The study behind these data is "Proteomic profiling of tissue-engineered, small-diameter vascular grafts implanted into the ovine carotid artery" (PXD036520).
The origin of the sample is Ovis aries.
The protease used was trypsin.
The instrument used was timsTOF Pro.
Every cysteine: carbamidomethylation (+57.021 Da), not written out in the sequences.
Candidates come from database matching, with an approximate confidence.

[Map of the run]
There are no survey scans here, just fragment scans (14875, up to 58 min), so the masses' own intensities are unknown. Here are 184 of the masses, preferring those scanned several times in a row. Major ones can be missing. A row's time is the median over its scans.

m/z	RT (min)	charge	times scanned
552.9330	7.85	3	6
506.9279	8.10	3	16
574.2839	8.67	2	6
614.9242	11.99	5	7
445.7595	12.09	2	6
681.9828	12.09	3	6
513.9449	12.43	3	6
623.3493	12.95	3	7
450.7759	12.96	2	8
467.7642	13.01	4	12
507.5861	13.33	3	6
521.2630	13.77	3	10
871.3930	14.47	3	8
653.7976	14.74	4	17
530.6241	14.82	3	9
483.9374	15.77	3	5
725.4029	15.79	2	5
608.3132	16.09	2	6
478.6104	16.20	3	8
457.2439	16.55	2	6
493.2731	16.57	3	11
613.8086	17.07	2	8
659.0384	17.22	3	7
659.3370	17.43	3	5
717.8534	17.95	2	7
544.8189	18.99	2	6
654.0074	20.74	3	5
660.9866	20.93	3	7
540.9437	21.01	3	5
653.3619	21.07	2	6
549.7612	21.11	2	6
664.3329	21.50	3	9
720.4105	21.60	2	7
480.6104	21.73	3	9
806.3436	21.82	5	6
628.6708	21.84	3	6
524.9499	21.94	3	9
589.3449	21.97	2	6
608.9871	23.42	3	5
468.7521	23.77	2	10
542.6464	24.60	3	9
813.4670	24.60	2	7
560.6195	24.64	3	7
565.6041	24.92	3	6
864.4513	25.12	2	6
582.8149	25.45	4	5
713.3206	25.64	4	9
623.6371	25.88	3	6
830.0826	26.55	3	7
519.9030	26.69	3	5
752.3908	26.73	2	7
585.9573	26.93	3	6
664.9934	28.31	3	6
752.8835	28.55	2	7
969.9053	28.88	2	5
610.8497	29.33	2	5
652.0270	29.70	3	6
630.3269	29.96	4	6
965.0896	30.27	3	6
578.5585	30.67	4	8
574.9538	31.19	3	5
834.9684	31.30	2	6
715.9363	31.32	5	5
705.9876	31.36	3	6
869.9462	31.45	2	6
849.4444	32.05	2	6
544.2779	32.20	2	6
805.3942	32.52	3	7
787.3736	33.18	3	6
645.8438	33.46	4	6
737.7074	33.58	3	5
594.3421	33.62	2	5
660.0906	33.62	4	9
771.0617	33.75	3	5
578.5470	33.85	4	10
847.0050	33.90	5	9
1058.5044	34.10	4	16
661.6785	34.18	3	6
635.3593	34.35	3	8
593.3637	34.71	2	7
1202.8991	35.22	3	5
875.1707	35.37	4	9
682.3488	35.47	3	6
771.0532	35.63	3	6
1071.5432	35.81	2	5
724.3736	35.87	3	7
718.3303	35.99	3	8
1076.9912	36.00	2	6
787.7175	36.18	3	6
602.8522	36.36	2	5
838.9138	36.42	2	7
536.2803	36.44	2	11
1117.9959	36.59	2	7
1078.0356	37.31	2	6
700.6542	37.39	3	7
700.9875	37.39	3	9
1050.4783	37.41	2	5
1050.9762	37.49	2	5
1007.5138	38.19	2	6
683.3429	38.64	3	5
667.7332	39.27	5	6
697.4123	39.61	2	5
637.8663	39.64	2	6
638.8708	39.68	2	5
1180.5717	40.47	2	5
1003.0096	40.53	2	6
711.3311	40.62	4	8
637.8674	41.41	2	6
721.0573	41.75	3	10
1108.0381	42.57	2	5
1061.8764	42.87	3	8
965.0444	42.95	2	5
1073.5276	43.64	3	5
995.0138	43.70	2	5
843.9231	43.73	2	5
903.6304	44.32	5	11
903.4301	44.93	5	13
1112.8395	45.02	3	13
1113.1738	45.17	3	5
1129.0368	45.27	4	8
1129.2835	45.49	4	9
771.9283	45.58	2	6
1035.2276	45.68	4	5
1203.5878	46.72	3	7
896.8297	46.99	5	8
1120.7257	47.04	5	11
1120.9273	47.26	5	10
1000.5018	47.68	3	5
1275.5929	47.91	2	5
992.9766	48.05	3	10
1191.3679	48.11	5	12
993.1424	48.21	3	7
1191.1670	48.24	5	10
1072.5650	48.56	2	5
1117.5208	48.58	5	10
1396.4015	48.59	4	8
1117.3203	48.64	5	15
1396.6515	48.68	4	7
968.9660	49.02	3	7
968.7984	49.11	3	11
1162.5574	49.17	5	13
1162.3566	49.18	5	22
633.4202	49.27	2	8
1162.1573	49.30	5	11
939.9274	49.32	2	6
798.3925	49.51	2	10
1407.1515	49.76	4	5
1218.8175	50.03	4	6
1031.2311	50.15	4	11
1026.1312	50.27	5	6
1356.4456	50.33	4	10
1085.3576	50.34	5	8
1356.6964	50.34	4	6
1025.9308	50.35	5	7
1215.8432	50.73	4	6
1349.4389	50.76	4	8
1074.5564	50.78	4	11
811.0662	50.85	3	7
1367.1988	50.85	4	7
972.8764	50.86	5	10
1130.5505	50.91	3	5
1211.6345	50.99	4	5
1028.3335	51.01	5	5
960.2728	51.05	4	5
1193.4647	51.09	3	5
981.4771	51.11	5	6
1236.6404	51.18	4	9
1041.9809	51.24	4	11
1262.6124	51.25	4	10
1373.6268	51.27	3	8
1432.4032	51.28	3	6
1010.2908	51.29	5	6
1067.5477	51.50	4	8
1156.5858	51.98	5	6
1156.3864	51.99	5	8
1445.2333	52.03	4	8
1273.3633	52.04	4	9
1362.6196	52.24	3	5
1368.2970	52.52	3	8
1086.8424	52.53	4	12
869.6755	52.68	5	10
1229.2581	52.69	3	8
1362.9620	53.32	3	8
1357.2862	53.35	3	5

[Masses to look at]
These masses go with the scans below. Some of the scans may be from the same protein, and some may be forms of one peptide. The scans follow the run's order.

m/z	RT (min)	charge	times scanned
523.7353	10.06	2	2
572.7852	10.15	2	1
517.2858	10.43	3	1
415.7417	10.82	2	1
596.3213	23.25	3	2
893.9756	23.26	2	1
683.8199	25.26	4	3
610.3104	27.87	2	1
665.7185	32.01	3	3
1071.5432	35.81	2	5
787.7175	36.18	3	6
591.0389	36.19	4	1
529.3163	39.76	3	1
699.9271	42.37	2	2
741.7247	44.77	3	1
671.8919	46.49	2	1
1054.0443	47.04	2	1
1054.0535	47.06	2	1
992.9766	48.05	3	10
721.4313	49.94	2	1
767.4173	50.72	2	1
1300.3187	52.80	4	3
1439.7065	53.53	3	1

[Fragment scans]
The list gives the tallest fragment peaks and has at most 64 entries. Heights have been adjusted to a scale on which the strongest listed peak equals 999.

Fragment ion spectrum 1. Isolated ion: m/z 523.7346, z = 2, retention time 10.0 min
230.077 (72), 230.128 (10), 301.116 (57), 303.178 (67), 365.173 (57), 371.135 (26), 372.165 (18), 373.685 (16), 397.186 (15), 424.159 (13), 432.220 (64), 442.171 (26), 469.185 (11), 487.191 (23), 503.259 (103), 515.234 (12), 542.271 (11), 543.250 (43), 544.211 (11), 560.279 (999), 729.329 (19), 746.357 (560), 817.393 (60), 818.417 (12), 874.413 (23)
Peak assignments: 230.077 is b3, 301.116 is b4, 303.178 is y2, 365.173 is y6-17^2, 372.165 is int GGAW, 373.685 is y6^2, 432.220 is y3, 469.185 is b5-18, 487.191 is b5, 503.259 is y4, 542.271 is y5-18, 543.250 is y5-17, 544.211 is b6, 560.279 is y5, 729.329 is y6-17, 746.357 is y6, 817.393 is y7, 874.413 is y8
Call: DGGAWGAEQR
Assignment confidence: 0.99
Not ruled out: none
Protein: Galectin (JEQ12_015116, A0A836ABE0)

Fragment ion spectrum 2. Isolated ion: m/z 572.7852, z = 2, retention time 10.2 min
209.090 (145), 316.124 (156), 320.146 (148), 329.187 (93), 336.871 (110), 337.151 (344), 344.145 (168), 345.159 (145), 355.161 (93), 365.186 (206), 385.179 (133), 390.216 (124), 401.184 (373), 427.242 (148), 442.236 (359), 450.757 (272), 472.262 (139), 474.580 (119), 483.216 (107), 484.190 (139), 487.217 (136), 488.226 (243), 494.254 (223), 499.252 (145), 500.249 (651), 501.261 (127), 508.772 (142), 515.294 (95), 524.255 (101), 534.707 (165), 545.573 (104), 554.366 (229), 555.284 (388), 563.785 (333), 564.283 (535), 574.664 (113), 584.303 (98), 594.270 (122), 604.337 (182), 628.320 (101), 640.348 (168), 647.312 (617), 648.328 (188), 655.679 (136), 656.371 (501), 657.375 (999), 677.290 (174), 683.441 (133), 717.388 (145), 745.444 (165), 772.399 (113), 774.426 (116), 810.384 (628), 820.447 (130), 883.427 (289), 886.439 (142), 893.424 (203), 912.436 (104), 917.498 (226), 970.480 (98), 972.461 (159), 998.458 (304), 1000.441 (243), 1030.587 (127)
Peak assignments: 344.145 is int EDV, 401.184 is b3, 483.216 is b4-17, 500.249 is b4, 563.785 is prec-18^2, 564.283 is prec-17^2, 647.312 is b5, 810.384 is b6, 893.424 is b7-18, 998.458 is b8
Call: REDVFYTSK
Assignment confidence: 0.98
Not ruled out: none
Protein: NADP-dependent oxidoreductase domain-containing protein (JEQ12_004306, A0A835ZUJ2)

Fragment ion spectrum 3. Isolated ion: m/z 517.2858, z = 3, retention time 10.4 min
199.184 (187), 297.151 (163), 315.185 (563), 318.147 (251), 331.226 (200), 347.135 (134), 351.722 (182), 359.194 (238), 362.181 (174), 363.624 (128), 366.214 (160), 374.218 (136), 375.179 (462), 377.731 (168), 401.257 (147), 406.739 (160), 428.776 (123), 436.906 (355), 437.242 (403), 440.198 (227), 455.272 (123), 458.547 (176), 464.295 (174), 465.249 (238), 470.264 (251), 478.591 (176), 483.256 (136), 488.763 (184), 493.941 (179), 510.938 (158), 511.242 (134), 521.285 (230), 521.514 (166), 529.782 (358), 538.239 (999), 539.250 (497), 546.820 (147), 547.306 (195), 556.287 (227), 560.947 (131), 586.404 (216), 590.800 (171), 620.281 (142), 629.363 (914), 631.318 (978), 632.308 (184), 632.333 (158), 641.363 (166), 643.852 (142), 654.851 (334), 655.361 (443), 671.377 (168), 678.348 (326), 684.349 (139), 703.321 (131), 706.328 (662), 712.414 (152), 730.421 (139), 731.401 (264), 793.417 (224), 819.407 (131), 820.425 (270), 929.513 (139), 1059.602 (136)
Peak assignments: 374.218 is y3, 436.906 is y11^3, 437.242 is y11^3+i, 529.782 is y9^2, 631.318 is y5, 654.851 is y11^2, 678.348 is b7, 731.401 is y13-17^2, 929.513 is y8
Call: AAVHLEGKIEQAQR
Assignment confidence: 0.90
Not ruled out: none
Protein: Vinculin (VCL, A0AC11CIP8)

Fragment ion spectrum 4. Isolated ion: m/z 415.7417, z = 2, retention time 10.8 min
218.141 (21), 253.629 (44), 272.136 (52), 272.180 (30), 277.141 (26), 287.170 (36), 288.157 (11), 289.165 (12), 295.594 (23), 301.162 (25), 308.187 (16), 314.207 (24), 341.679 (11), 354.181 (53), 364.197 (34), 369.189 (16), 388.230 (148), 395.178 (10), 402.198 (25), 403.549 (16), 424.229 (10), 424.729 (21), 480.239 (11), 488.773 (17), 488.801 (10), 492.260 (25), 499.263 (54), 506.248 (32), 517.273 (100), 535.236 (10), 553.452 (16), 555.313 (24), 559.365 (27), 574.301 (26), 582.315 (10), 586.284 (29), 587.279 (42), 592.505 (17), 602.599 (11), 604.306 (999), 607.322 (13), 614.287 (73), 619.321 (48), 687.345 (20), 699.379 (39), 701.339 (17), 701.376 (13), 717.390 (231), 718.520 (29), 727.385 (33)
Peak assignments: 272.136 is y2-17, 289.165 is y2, 314.207 is b3, 388.230 is y3, 499.263 is y4-18, 517.273 is y4, 587.279 is y5-17, 604.306 is y5, 699.379 is y6-18, 717.390 is y6
Call: LLSEVNR
Assignment confidence: 0.99
Not ruled out: none
Protein: Uncharacterized protein (LOC114109616, A0AC11BBG3)

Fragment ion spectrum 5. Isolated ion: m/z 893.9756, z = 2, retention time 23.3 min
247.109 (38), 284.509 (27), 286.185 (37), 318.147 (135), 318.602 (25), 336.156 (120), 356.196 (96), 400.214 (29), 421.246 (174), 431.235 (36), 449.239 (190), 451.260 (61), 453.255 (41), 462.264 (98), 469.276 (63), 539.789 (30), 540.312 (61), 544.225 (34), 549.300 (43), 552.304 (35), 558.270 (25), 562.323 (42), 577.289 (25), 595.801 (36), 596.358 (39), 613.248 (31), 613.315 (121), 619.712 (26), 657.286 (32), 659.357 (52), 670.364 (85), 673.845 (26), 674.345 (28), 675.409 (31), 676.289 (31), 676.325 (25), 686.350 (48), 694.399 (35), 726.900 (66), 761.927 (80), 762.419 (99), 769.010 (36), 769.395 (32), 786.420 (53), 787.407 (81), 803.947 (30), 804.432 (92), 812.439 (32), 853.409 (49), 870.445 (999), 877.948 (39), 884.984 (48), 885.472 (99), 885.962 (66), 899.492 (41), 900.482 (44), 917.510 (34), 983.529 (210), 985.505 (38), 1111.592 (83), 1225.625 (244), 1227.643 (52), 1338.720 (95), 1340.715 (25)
Peak assignments: 247.109 is b2-18, 318.147 is b3-18, 336.156 is b3, 356.196 is int LNQ, 421.246 is a4, 431.235 is b4-18, 449.239 is b4, 462.264 is y4, 469.276 is int ILNQ, 549.300 is y5, 562.323 is b5, 613.315 is y11^2, 686.350 is y6, 761.927 is y14^2, 786.420 is b7-18, 787.407 is b7-17, 803.947 is y15-17^2, 804.432 is b7, 812.439 is y15^2, 853.409 is y8-17, 870.445 is y8, 884.984 is prec-18^2, 885.472 is prec-17^2, 899.492 is b8-18, 900.482 is b8-17, 917.510 is b8, 983.529 is y9, 1111.592 is y10, 1225.625 is y11, 1338.720 is y12
Call: YTAILNQIPSHSTSVR
Assignment confidence: 0.99
Not ruled out: none
Protein: Collagen type XIV alpha 1 chain (COL14A1, A0AC11D2D4)

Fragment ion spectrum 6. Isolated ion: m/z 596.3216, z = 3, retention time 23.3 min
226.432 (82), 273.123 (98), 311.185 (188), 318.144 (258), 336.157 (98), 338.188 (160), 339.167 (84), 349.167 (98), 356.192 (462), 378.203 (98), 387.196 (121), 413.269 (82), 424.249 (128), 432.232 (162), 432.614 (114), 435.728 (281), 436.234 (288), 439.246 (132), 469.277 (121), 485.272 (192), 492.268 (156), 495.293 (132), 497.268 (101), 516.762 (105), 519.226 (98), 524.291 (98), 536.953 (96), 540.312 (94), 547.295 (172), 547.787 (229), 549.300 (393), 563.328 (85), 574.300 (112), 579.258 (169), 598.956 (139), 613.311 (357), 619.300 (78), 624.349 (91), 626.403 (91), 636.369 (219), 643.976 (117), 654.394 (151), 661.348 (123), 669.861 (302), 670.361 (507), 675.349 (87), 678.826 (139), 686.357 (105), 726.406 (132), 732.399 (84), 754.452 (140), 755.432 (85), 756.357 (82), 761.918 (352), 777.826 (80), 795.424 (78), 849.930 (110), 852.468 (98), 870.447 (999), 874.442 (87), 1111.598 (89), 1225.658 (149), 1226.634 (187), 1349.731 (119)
Same neutral mass as scan 5, at another charge and at about the same time. Shared peaks include scan 5's b3, y5, y6, y8, y10, y11^2 and y14^2.
Peak assignments: 318.144 is b3-18, 336.157 is b3, 356.192 is int LNQ, 387.196 is y7^2, 435.728 is y8^2, 436.234 is y8^2+i, 469.277 is int ILNQ, 492.268 is y9^2, 547.295 is y10-18^2, 547.787 is y10-17^2, 549.300 is y5, 613.311 is y11^2, 661.348 is y12-17^2, 669.861 is y12^2, 686.357 is y6, 726.406 is y13^2, 756.357 is y7-17, 761.918 is y14^2, 870.447 is y8, 1111.598 is y10
Call: YTAILNQIPSHSTSVR
Assignment confidence: 0.99
Not ruled out: none
Protein: Collagen type XIV alpha 1 chain (COL14A1, A0AC11D2D4)

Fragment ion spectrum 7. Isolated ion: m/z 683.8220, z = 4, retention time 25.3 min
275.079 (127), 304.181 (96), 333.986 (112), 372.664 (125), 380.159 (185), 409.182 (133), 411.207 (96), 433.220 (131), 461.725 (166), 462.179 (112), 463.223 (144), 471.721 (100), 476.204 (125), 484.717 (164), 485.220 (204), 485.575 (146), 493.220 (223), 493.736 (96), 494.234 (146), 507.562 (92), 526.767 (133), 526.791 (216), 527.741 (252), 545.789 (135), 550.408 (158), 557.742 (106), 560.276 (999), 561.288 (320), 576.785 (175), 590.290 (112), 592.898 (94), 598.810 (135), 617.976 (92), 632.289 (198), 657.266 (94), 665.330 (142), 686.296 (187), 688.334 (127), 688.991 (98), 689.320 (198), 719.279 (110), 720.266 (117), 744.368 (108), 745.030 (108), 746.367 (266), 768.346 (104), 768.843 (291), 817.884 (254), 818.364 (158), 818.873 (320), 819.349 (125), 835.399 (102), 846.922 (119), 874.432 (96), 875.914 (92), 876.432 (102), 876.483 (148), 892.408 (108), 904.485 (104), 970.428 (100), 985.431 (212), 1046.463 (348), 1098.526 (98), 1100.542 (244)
Compared with scan 1, this peptide measures about 1685.80 Da heavier. The peaks in common include that scan's y5, y6 and y8.
Peak assignments: 484.717 is b9-17^2, 485.220 is b4, 493.220 is b9^2, 560.276 is y5, 590.290 is b11-18^2, 657.266 is b6, 688.334 is y13^2, 746.367 is y6, 768.346 is y14^2, 817.884 is y15^2, 835.399 is b15-17^2, 874.432 is y8, 892.408 is b16-18^2, 985.431 is b9, 1046.463 is y10, 1098.526 is b10
Call: FEAHGDINTIVCNSKDGGAWGAEQR
Assignment confidence: 0.90
Not ruled out: none
Protein: Galectin (JEQ12_015116, A0A836ABE0)

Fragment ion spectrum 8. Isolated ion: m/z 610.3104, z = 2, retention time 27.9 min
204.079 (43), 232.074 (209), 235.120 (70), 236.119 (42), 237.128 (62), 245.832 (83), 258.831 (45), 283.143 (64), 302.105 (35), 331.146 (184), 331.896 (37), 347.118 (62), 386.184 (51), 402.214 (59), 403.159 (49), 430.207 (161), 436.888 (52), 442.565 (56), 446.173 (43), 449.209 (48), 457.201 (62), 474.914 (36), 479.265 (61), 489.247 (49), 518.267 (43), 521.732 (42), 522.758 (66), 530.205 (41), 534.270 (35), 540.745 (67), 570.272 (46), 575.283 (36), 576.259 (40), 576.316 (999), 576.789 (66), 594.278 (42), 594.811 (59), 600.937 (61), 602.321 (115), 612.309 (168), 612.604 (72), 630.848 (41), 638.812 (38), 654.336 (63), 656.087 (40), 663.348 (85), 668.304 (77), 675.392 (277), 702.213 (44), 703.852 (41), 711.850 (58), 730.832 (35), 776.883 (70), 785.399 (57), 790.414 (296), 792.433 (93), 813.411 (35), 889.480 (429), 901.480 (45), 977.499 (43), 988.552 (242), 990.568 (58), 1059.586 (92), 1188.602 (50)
Peak assignments: 204.079 is a2, 232.074 is b2, 331.146 is b3, 430.207 is b4, 479.265 is y5, 576.316 is y6, 675.392 is y7, 790.414 is y8, 889.480 is y9, 988.552 is y10, 1059.586 is y11
Call: CAVVDVPFGGAK
Assignment confidence: 0.99
Not ruled out: none
Protein: Glutamate dehydrogenase 1 (GLUD1, A0AC11CRH7)

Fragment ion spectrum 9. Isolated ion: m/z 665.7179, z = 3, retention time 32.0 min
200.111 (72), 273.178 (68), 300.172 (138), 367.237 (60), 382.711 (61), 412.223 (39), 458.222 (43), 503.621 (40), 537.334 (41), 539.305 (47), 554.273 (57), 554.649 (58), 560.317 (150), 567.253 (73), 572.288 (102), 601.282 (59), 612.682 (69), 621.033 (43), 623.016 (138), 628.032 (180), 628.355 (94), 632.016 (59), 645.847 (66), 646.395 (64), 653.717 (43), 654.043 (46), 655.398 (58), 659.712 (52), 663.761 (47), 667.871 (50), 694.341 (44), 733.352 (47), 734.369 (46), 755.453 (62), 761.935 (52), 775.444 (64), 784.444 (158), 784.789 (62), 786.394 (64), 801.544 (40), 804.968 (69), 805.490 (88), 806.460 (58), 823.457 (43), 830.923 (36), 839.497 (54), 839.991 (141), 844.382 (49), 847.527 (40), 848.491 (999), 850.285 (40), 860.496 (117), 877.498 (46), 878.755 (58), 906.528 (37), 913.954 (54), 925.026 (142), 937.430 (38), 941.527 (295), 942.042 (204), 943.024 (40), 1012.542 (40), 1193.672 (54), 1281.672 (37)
Peak assignments: 300.172 is b2, 659.712 is prec-18^3, 804.968 is y14^2, 839.497 is y15-18^2, 839.991 is y15-17^2, 848.491 is y15^2, 860.496 is b15^2, 925.026 is b16^2, 941.527 is b8
Call: LWSTSLRPELVRPALEK
Assignment confidence: 0.90
Not ruled out: none
Protein: NADP-dependent oxidoreductase domain-containing protein (JEQ12_004306, A0A835ZUJ2)

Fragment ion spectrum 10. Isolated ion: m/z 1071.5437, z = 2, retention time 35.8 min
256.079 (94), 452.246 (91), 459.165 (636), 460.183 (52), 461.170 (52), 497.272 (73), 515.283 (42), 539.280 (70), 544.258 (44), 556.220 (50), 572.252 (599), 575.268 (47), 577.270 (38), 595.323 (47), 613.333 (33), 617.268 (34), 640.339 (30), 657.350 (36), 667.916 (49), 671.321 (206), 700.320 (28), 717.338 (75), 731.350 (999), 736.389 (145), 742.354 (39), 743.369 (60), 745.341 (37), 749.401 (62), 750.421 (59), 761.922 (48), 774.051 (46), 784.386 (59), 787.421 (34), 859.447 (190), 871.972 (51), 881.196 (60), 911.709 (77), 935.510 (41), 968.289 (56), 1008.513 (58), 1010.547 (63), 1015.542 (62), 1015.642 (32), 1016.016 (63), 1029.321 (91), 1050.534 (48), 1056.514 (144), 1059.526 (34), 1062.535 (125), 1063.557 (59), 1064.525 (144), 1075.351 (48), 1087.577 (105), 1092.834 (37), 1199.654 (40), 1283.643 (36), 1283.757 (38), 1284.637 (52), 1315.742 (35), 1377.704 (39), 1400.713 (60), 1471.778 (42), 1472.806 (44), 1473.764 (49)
Peak assignments: 256.079 is b2-18, 459.165 is b4, 460.183 is int GECL, 544.258 is a5, 572.252 is b5, 577.270 is y4, 617.268 is y5-17, 657.350 is y11^2, 671.321 is b6, 731.350 is y6, 736.389 is y13^2, 742.354 is b7, 859.447 is y7, 1056.514 is b10, 1062.535 is prec-18^2, 1199.654 is y10, 1283.643 is b12, 1284.637 is b12+i, 1400.713 is y12, 1471.778 is y13
Call: [Acetyl]-ACQGLVASNLNLKPGECLR
Assignment confidence: 0.99
Not ruled out: none
Protein: Galectin (JEQ12_015116, A0A836ABE0)

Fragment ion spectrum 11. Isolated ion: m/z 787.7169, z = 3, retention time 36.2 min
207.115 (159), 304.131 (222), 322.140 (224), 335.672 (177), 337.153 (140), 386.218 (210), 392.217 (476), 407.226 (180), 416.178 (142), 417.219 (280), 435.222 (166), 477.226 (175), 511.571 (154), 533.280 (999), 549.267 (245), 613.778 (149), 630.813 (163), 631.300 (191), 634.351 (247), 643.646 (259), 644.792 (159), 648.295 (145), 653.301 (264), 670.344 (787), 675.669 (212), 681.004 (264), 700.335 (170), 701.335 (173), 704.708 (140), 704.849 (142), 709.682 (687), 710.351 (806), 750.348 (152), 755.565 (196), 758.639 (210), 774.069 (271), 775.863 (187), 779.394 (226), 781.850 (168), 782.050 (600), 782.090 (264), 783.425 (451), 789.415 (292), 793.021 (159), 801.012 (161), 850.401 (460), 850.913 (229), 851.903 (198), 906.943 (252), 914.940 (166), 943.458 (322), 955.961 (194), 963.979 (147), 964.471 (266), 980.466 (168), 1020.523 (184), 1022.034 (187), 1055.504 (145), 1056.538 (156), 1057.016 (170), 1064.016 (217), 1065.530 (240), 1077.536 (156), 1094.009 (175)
Peak assignments: 207.115 is a2, 304.131 is b3-18, 322.140 is b3, 335.672 is y5^2, 386.218 is y3, 392.217 is y6^2, 407.226 is a4, 416.178 is int GKDD, 417.219 is b4-18, 435.222 is b4, 533.280 is y4, 549.267 is b5, 644.792 is b12-17^2, 653.301 is b12^2, 670.344 is y5, 700.335 is y11^2, 701.335 is b13-17^2, 709.682 is y18^3, 782.050 is prec-17^3, 783.425 is y6, 850.401 is y14^2, 906.943 is y15^2, 914.940 is b16^2, 943.458 is y7, 963.979 is y16^2, 1020.523 is y17^2, 1055.504 is y18-17^2, 1056.538 is y8, 1064.016 is y18^2, 1077.536 is b10, 1094.009 is b19^2
Call: SFSLNLGKDDNNLCLHFNPR
Assignment confidence: 0.99
Not ruled out: none
Protein: Galectin (JEQ12_015116, A0A836ABE0)

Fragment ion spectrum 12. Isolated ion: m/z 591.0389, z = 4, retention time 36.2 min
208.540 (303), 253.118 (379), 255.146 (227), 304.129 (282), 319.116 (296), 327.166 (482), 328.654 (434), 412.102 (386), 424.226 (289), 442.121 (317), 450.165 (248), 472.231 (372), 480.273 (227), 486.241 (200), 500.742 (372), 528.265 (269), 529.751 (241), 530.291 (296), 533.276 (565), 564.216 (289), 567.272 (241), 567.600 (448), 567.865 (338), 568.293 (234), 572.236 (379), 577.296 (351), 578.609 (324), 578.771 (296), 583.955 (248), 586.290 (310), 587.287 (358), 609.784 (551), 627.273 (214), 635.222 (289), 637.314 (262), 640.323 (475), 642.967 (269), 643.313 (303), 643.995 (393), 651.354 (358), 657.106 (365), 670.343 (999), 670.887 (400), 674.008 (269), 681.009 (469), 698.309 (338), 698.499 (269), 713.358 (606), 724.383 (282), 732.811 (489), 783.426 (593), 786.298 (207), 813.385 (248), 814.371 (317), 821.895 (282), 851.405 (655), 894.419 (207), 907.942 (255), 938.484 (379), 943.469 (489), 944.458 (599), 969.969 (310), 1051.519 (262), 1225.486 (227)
The same neutral mass as scan 11, in a different charge state and at about the same time. The peaks in common include scan 11's y4, y5, y6 and y7.
Peak assignments: 255.146 is y2-17, 304.129 is b3-18, 327.166 is y5-17^2, 472.231 is y7^2, 533.276 is y4, 567.272 is y14^3, 587.287 is b11-18^2, 642.967 is y16^3, 670.343 is y5, 783.426 is y6, 813.385 is y13-17^2, 821.895 is y13^2, 943.469 is y7
Call: SFSLNLGKDDNNLCLHFNPR
Assignment confidence: 0.90
Not ruled out: none
Protein: Galectin (JEQ12_015116, A0A836ABE0)

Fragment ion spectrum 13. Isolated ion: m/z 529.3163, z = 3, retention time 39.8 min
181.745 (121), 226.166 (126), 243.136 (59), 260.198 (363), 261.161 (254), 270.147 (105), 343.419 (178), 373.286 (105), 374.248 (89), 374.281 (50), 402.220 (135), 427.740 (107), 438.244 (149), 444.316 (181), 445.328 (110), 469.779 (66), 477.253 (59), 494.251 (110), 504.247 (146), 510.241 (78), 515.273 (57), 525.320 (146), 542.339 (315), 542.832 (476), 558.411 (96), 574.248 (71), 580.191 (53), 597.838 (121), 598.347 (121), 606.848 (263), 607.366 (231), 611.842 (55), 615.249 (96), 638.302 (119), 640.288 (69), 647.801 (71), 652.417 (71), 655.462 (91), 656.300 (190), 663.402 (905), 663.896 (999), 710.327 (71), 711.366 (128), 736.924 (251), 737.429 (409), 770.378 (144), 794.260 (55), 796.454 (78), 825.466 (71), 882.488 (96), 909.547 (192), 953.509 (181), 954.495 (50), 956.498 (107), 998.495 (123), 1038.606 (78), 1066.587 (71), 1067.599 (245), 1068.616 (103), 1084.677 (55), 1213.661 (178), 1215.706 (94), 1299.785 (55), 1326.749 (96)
Peak assignments: 260.198 is y2, 261.161 is b2, 373.286 is y3, 374.248 is b3, 444.316 is y4, 515.273 is b9^2, 542.339 is y10^2, 597.838 is y11-18^2, 598.347 is y11-17^2, 606.848 is y11^2, 663.402 is y12^2, 736.924 is y13^2, 737.429 is y13^2+i, 825.466 is b7-18, 1213.661 is b11, 1326.749 is b12
Call: LFLEPSRADIALLK
Assignment confidence: 0.99
Not ruled out: none
Protein: Plasminogen (JEQ12_018991, A0A836D3E0)

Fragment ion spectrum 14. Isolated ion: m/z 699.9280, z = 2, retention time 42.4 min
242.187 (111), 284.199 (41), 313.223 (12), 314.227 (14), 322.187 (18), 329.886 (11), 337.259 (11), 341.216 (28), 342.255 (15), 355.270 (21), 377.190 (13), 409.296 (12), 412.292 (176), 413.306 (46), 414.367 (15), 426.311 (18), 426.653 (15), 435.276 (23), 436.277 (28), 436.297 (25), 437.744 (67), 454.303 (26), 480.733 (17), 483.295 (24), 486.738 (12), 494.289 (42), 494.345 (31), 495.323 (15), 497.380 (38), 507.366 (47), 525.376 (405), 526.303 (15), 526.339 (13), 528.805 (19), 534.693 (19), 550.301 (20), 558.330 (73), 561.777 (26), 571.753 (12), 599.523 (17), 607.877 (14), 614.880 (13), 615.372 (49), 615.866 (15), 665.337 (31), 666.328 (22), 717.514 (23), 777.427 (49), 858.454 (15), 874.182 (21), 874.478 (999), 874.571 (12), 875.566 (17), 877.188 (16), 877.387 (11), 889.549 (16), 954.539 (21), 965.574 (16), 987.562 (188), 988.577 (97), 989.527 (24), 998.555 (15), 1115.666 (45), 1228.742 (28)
Peak assignments: 242.187 is int LK, 284.199 is b3, 313.223 is int ALK, 322.187 is y2, 355.270 is int LKI, 412.292 is b4, 426.311 is int ALKI, 435.276 is y3, 437.744 is y7^2, 494.289 is y8^2, 497.380 is a5, 507.366 is b5-18, 525.376 is b5, 550.301 is y4, 558.330 is y9^2, 614.880 is y10^2, 717.514 is b7-18, 777.427 is y6, 874.478 is y7, 987.562 is y8, 1115.666 is y9, 1228.742 is y10
Call: VALKIPLNDIFR
Assignment confidence: 0.99
Not ruled out: none
Protein: Lysosomal associated membrane protein 2 (LAMP2, A0AC11CDY9)

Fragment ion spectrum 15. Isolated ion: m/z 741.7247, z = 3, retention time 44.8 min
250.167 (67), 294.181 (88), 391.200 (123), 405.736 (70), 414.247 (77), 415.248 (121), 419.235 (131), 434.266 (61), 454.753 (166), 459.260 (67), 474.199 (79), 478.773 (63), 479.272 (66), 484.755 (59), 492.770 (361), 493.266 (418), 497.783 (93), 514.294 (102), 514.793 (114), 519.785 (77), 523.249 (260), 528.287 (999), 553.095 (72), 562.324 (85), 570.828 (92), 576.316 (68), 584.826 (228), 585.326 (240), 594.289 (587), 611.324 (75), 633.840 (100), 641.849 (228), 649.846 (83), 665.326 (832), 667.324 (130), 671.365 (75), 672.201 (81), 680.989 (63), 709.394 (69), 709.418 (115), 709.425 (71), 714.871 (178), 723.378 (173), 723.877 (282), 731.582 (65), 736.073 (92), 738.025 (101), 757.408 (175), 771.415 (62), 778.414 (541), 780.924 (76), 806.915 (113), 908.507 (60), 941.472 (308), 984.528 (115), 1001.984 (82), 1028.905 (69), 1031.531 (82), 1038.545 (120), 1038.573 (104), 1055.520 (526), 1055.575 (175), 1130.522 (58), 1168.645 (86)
Peak assignments: 294.181 is y2, 391.200 is y3-18, 419.235 is b7-18^2, 492.770 is b8^2, 523.249 is y5, 528.287 is b9^2, 576.316 is b10-17^2, 584.826 is b10^2, 585.326 is b10^2+i, 594.289 is y6, 611.324 is b5-17, 641.849 is b11^2, 665.326 is y7, 714.871 is b12-17^2, 723.378 is b12^2, 723.877 is b12^2+i, 771.415 is b13-17^2, 778.414 is y8, 806.915 is b14-17^2, 941.472 is y9, 984.528 is b8, 1038.545 is y19^2, 1055.520 is y10, 1055.575 is b9, 1168.645 is b10
Call: FPNRLNLEAINYLAAGGDFK
Assignment confidence: 0.99
Not ruled out: none
Protein: Galectin (JEQ12_015116, A0A836ABE0)

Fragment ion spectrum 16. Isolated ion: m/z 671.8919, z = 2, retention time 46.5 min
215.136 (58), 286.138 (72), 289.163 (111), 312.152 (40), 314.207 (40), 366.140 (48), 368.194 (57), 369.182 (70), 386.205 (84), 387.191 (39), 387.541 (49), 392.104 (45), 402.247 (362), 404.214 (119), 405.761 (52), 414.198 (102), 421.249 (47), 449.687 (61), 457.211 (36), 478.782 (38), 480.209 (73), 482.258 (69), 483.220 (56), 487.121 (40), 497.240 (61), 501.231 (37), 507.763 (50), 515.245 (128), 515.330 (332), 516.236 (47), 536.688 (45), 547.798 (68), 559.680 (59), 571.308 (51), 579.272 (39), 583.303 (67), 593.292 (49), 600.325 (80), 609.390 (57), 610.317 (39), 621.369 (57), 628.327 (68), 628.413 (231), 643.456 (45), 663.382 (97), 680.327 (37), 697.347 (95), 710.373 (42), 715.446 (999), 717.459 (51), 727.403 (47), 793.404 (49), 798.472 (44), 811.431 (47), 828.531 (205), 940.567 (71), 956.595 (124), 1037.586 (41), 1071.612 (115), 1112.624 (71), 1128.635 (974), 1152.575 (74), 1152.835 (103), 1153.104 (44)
Peak assignments: 215.136 is b2, 286.138 is int LGD, 289.163 is y3, 314.207 is int LSL, 369.182 is b4-18, 387.191 is b4, 402.247 is y4, 405.761 is y8-18^2, 414.198 is int LGDQ, 497.240 is b5-18, 515.245 is b5, 515.330 is y5, 610.317 is b6-18, 621.369 is y12^2, 628.327 is b6, 628.413 is y6, 663.382 is prec-17^2, 697.347 is b7-18, 715.446 is y7, 811.431 is b8-17, 828.531 is y8, 956.595 is y9, 1037.586 is b10-17, 1071.612 is y10, 1128.635 is y11
Call: TLGDQLSLLLGGR
Assignment confidence: 0.99
Not ruled out: none
Protein: Mannose receptor C-type 2 (MRC2, A0AC11D8H2)

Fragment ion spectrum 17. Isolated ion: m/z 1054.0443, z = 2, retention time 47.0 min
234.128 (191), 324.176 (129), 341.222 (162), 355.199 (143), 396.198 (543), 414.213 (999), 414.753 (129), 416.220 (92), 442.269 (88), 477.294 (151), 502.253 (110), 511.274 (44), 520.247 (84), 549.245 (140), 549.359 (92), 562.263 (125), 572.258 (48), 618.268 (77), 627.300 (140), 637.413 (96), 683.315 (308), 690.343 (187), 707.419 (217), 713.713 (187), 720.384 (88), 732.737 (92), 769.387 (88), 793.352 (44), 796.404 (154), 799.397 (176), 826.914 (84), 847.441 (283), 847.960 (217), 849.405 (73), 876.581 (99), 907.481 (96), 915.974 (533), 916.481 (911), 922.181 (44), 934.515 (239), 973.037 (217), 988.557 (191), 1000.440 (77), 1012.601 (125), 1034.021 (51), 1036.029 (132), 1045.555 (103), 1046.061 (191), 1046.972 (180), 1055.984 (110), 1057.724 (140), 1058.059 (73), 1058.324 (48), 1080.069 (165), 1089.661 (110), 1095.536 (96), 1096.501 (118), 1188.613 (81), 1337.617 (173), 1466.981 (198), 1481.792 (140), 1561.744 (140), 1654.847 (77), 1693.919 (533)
Peak assignments: 355.199 is int GLPS, 396.198 is b3-18, 414.213 is b3, 511.274 is b4, 683.315 is b6, 796.404 is b7, 847.441 is y15^2, 915.974 is y16^2, 916.481 is y16^2+i, 1012.601 is y8, 1481.792 is y13
Call: YLHPDGLPSDYTISILFR
Assignment confidence: 0.90
Not ruled out: none
Protein: Collagen type XIV alpha 1 chain (COL14A1, A0AC11D2D4)

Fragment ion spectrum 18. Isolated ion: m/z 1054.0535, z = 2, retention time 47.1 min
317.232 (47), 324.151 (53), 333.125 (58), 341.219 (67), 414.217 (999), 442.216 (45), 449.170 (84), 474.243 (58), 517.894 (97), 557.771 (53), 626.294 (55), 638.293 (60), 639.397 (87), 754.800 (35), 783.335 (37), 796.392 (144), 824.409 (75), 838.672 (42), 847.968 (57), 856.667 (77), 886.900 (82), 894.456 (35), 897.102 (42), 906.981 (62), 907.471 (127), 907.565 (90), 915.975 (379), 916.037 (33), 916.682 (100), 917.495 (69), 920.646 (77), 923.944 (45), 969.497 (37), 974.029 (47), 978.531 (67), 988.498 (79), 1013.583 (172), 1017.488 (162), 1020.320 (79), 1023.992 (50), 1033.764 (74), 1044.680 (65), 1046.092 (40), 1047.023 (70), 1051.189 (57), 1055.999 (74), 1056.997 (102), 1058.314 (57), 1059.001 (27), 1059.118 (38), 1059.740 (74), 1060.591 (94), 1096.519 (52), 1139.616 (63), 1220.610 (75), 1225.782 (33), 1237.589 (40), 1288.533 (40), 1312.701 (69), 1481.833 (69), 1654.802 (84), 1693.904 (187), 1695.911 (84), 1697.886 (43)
The same precursor as scan 17 and at about the same time. Shared peaks include scan 17's b3, b7 and y16^2.
Peak assignments: 414.217 is b3, 626.294 is b5, 796.392 is b7, 906.981 is y16-18^2, 907.471 is y16-17^2, 915.975 is y16^2, 1654.802 is b15-18, 1693.904 is y15
Call: YLHPDGLPSDYTISILFR
Assignment confidence: 0.60
Not ruled out: none
Protein: Collagen type XIV alpha 1 chain (COL14A1, A0AC11D2D4), if the peptide is right

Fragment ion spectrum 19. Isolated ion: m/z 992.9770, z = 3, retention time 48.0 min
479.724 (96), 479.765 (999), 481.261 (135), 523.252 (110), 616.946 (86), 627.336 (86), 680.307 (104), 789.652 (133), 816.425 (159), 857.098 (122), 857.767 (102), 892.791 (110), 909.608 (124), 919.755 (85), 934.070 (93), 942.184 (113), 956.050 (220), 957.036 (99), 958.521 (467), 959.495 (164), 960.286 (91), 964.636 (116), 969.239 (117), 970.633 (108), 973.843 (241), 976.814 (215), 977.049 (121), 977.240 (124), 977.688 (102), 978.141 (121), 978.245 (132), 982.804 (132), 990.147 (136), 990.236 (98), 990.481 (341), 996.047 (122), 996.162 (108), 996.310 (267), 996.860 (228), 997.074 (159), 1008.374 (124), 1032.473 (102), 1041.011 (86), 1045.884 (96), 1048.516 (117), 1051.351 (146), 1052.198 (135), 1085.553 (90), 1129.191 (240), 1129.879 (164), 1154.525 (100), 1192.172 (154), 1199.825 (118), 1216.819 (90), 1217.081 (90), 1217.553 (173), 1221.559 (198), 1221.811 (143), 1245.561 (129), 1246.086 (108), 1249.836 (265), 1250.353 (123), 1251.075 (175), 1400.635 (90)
Peak assignments: nothing assigned
Call: unidentified

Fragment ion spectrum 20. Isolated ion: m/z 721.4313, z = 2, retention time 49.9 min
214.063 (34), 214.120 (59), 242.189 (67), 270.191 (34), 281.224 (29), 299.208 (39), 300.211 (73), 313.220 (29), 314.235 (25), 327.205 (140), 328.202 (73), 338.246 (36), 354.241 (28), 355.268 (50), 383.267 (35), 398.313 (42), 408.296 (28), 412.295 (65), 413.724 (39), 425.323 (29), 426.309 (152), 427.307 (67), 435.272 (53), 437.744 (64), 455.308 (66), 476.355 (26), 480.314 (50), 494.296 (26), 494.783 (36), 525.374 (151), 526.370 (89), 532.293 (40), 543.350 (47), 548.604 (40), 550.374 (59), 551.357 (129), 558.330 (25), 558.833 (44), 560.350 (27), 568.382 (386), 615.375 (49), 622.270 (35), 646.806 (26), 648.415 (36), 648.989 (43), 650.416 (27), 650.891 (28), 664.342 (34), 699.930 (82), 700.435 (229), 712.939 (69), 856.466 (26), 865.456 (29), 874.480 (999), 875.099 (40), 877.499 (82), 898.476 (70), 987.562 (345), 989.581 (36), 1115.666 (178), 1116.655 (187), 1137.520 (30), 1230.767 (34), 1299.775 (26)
Relative to scan 14, this peptide measures about 43.01 Da heavier. Recurring here: that scan's y3, y7, y7^2, y8, y9 and y9^2. Shifted by that mass: scan 14's b3 to 327.205, b5 to 568.382.
Peak assignments: 214.120 is b2, 242.189 is int LK, 299.208 is a3, 327.205 is b3, 426.309 is int ALKI, 435.272 is y3, 437.744 is y7^2, 532.293 is y4-18, 550.374 is b5-18, 551.357 is b5-17, 558.330 is y9^2, 568.382 is b5, 648.415 is b6-17, 664.342 is y5, 856.466 is y7-18, 874.480 is y7, 987.562 is y8, 989.581 is b9-18, 1115.666 is y9, 1299.775 is y11
Call: [Carbamyl]-VALKIPLNDIFR
Assignment confidence: 0.90
Not ruled out: none
Protein: Lysosomal associated membrane protein 2 (LAMP2, A0AC11CDY9)

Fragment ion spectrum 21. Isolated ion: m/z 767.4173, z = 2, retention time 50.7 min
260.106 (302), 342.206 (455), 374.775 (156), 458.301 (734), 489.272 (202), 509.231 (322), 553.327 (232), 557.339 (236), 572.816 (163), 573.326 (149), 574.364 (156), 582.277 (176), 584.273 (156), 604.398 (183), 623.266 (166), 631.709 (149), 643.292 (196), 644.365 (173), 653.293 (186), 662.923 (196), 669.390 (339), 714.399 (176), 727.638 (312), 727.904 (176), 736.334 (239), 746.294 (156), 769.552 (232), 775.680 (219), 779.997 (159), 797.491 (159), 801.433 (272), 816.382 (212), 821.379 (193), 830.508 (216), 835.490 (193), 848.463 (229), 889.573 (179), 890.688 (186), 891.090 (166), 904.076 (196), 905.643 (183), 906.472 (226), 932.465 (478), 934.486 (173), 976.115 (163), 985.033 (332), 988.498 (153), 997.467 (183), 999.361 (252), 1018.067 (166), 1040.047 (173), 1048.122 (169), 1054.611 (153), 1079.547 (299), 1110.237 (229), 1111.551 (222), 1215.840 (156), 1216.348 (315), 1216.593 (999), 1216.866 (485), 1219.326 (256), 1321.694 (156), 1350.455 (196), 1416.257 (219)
Peak assignments: 342.206 is b3, 458.301 is y4, 573.326 is y5, 669.390 is y6-17, 801.433 is y7, 932.465 is y8, 1079.547 is y9, 1321.694 is y11
Call: IVELFMDLDPLTK
Assignment confidence: 0.99
Not ruled out: none
Protein: Serpin domain-containing protein (JEQ12_008023, A0A835ZX46)

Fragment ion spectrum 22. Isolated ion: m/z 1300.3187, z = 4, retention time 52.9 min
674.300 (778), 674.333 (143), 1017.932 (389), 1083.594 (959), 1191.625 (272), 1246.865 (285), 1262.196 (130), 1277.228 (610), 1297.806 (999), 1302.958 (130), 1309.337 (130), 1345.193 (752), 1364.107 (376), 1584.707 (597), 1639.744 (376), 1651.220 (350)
Peak assignments: nothing assigned
Call: unknown

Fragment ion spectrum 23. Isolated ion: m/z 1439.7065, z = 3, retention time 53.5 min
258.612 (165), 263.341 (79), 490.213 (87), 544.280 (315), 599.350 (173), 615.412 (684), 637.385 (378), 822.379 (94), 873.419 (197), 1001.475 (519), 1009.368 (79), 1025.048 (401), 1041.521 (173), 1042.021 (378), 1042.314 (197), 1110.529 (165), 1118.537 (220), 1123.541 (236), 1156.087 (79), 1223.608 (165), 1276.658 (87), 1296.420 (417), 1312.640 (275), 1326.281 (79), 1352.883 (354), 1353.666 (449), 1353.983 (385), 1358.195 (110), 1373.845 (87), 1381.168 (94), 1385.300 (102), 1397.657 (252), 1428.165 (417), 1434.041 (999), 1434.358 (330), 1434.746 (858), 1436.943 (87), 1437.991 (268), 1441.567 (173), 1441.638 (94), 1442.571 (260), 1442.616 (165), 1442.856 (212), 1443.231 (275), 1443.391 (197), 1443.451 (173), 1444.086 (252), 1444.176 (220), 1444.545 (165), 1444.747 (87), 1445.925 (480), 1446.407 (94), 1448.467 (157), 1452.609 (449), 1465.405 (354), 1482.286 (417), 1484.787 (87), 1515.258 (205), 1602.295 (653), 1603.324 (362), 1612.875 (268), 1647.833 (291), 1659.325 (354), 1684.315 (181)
Peak assignments: 544.280 is b5, 599.350 is y5, 873.419 is y7, 1001.475 is y8, 1041.521 is y18^2, 1042.021 is y18^2+i, 1156.087 is y20^2
Call: FLGPEIFFHPEFANPDFTQPISEVVDEVIQNCPIDVR at M+1
Assignment confidence: 0.30
Not ruled out: FLGPEIFFHPEFAN[Deamidated]PDFTQPISEVVDEVIQNCPIDVR (confidence 0.25)
Protein: Uncharacterized protein (JEQ12_009660, A0A6P3YG29), if the peptide is right

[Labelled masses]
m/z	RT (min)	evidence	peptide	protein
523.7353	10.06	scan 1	DGGAWGAEQR	Galectin (A0A836ABE0)
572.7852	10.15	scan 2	REDVFYTSK	NADP-dependent oxidoreductase domain-containing protein (A0A835ZUJ2)
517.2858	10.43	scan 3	AAVHLEGKIEQAQR	VCL
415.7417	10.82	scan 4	LLSEVNR	Uncharacterized protein (A0AC11BBG3)
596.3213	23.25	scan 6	YTAILNQIPSHSTSVR	COL14A1
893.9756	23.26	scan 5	YTAILNQIPSHSTSVR	COL14A1
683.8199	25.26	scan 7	FEAHGDINTIVCNSKDGGAWGAEQR	Galectin (A0A836ABE0)
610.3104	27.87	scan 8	CAVVDVPFGGAK	GLUD1
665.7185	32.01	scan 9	LWSTSLRPELVRPALEK	NADP-dependent oxidoreductase domain-containing protein (A0A835ZUJ2)
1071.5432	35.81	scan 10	[Acetyl]-ACQGLVASNLNLKPGECLR	Galectin (A0A836ABE0)
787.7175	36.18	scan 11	SFSLNLGKDDNNLCLHFNPR	Galectin (A0A836ABE0)
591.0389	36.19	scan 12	SFSLNLGKDDNNLCLHFNPR	Galectin (A0A836ABE0)
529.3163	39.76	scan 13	LFLEPSRADIALLK	Plasminogen (A0A836D3E0)
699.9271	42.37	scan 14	VALKIPLNDIFR	LAMP2
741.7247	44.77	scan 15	FPNRLNLEAINYLAAGGDFK	Galectin (A0A836ABE0)
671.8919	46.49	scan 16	TLGDQLSLLLGGR	MRC2
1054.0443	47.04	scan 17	YLHPDGLPSDYTISILFR	COL14A1
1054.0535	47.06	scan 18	YLHPDGLPSDYTISILFR (uncertain)	COL14A1, if the peptide is right
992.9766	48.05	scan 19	unknown	-
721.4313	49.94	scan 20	[Carbamyl]-VALKIPLNDIFR	LAMP2
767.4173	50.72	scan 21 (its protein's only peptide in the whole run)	IVELFMDLDPLTK	Serpin domain-containing protein (A0A835ZX46) (rests on one peptide)
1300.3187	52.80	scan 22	unknown	-
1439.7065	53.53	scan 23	FLGPEIFFHPEFANPDFTQPISEVVDEVIQNCPIDVR at M+1 (only a guess)	Uncharacterized protein (A0A6P3YG29), if the peptide is right

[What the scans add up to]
- Scans 1, 7, 10, 11, 12 and 15: 5 peptides of Galectin (JEQ12_015116, A0A836ABE0). These scans cover residues 104-122, 133-177 and 212-231 of its 238 residues.
- Scans 2 and 9: 2 peptides of NADP-dependent oxidoreductase domain-containing protein (JEQ12_004306, A0A835ZUJ2). These scans cover residues 465-490 of its 712 residues.
- Scans 5, 6 and 17: 2 peptides of Collagen type XIV alpha 1 chain (COL14A1, A0AC11D2D4). These scans cover residues 1285-1302 and 1644-1659 of its 1887 residues. Scan 18 may belong here too.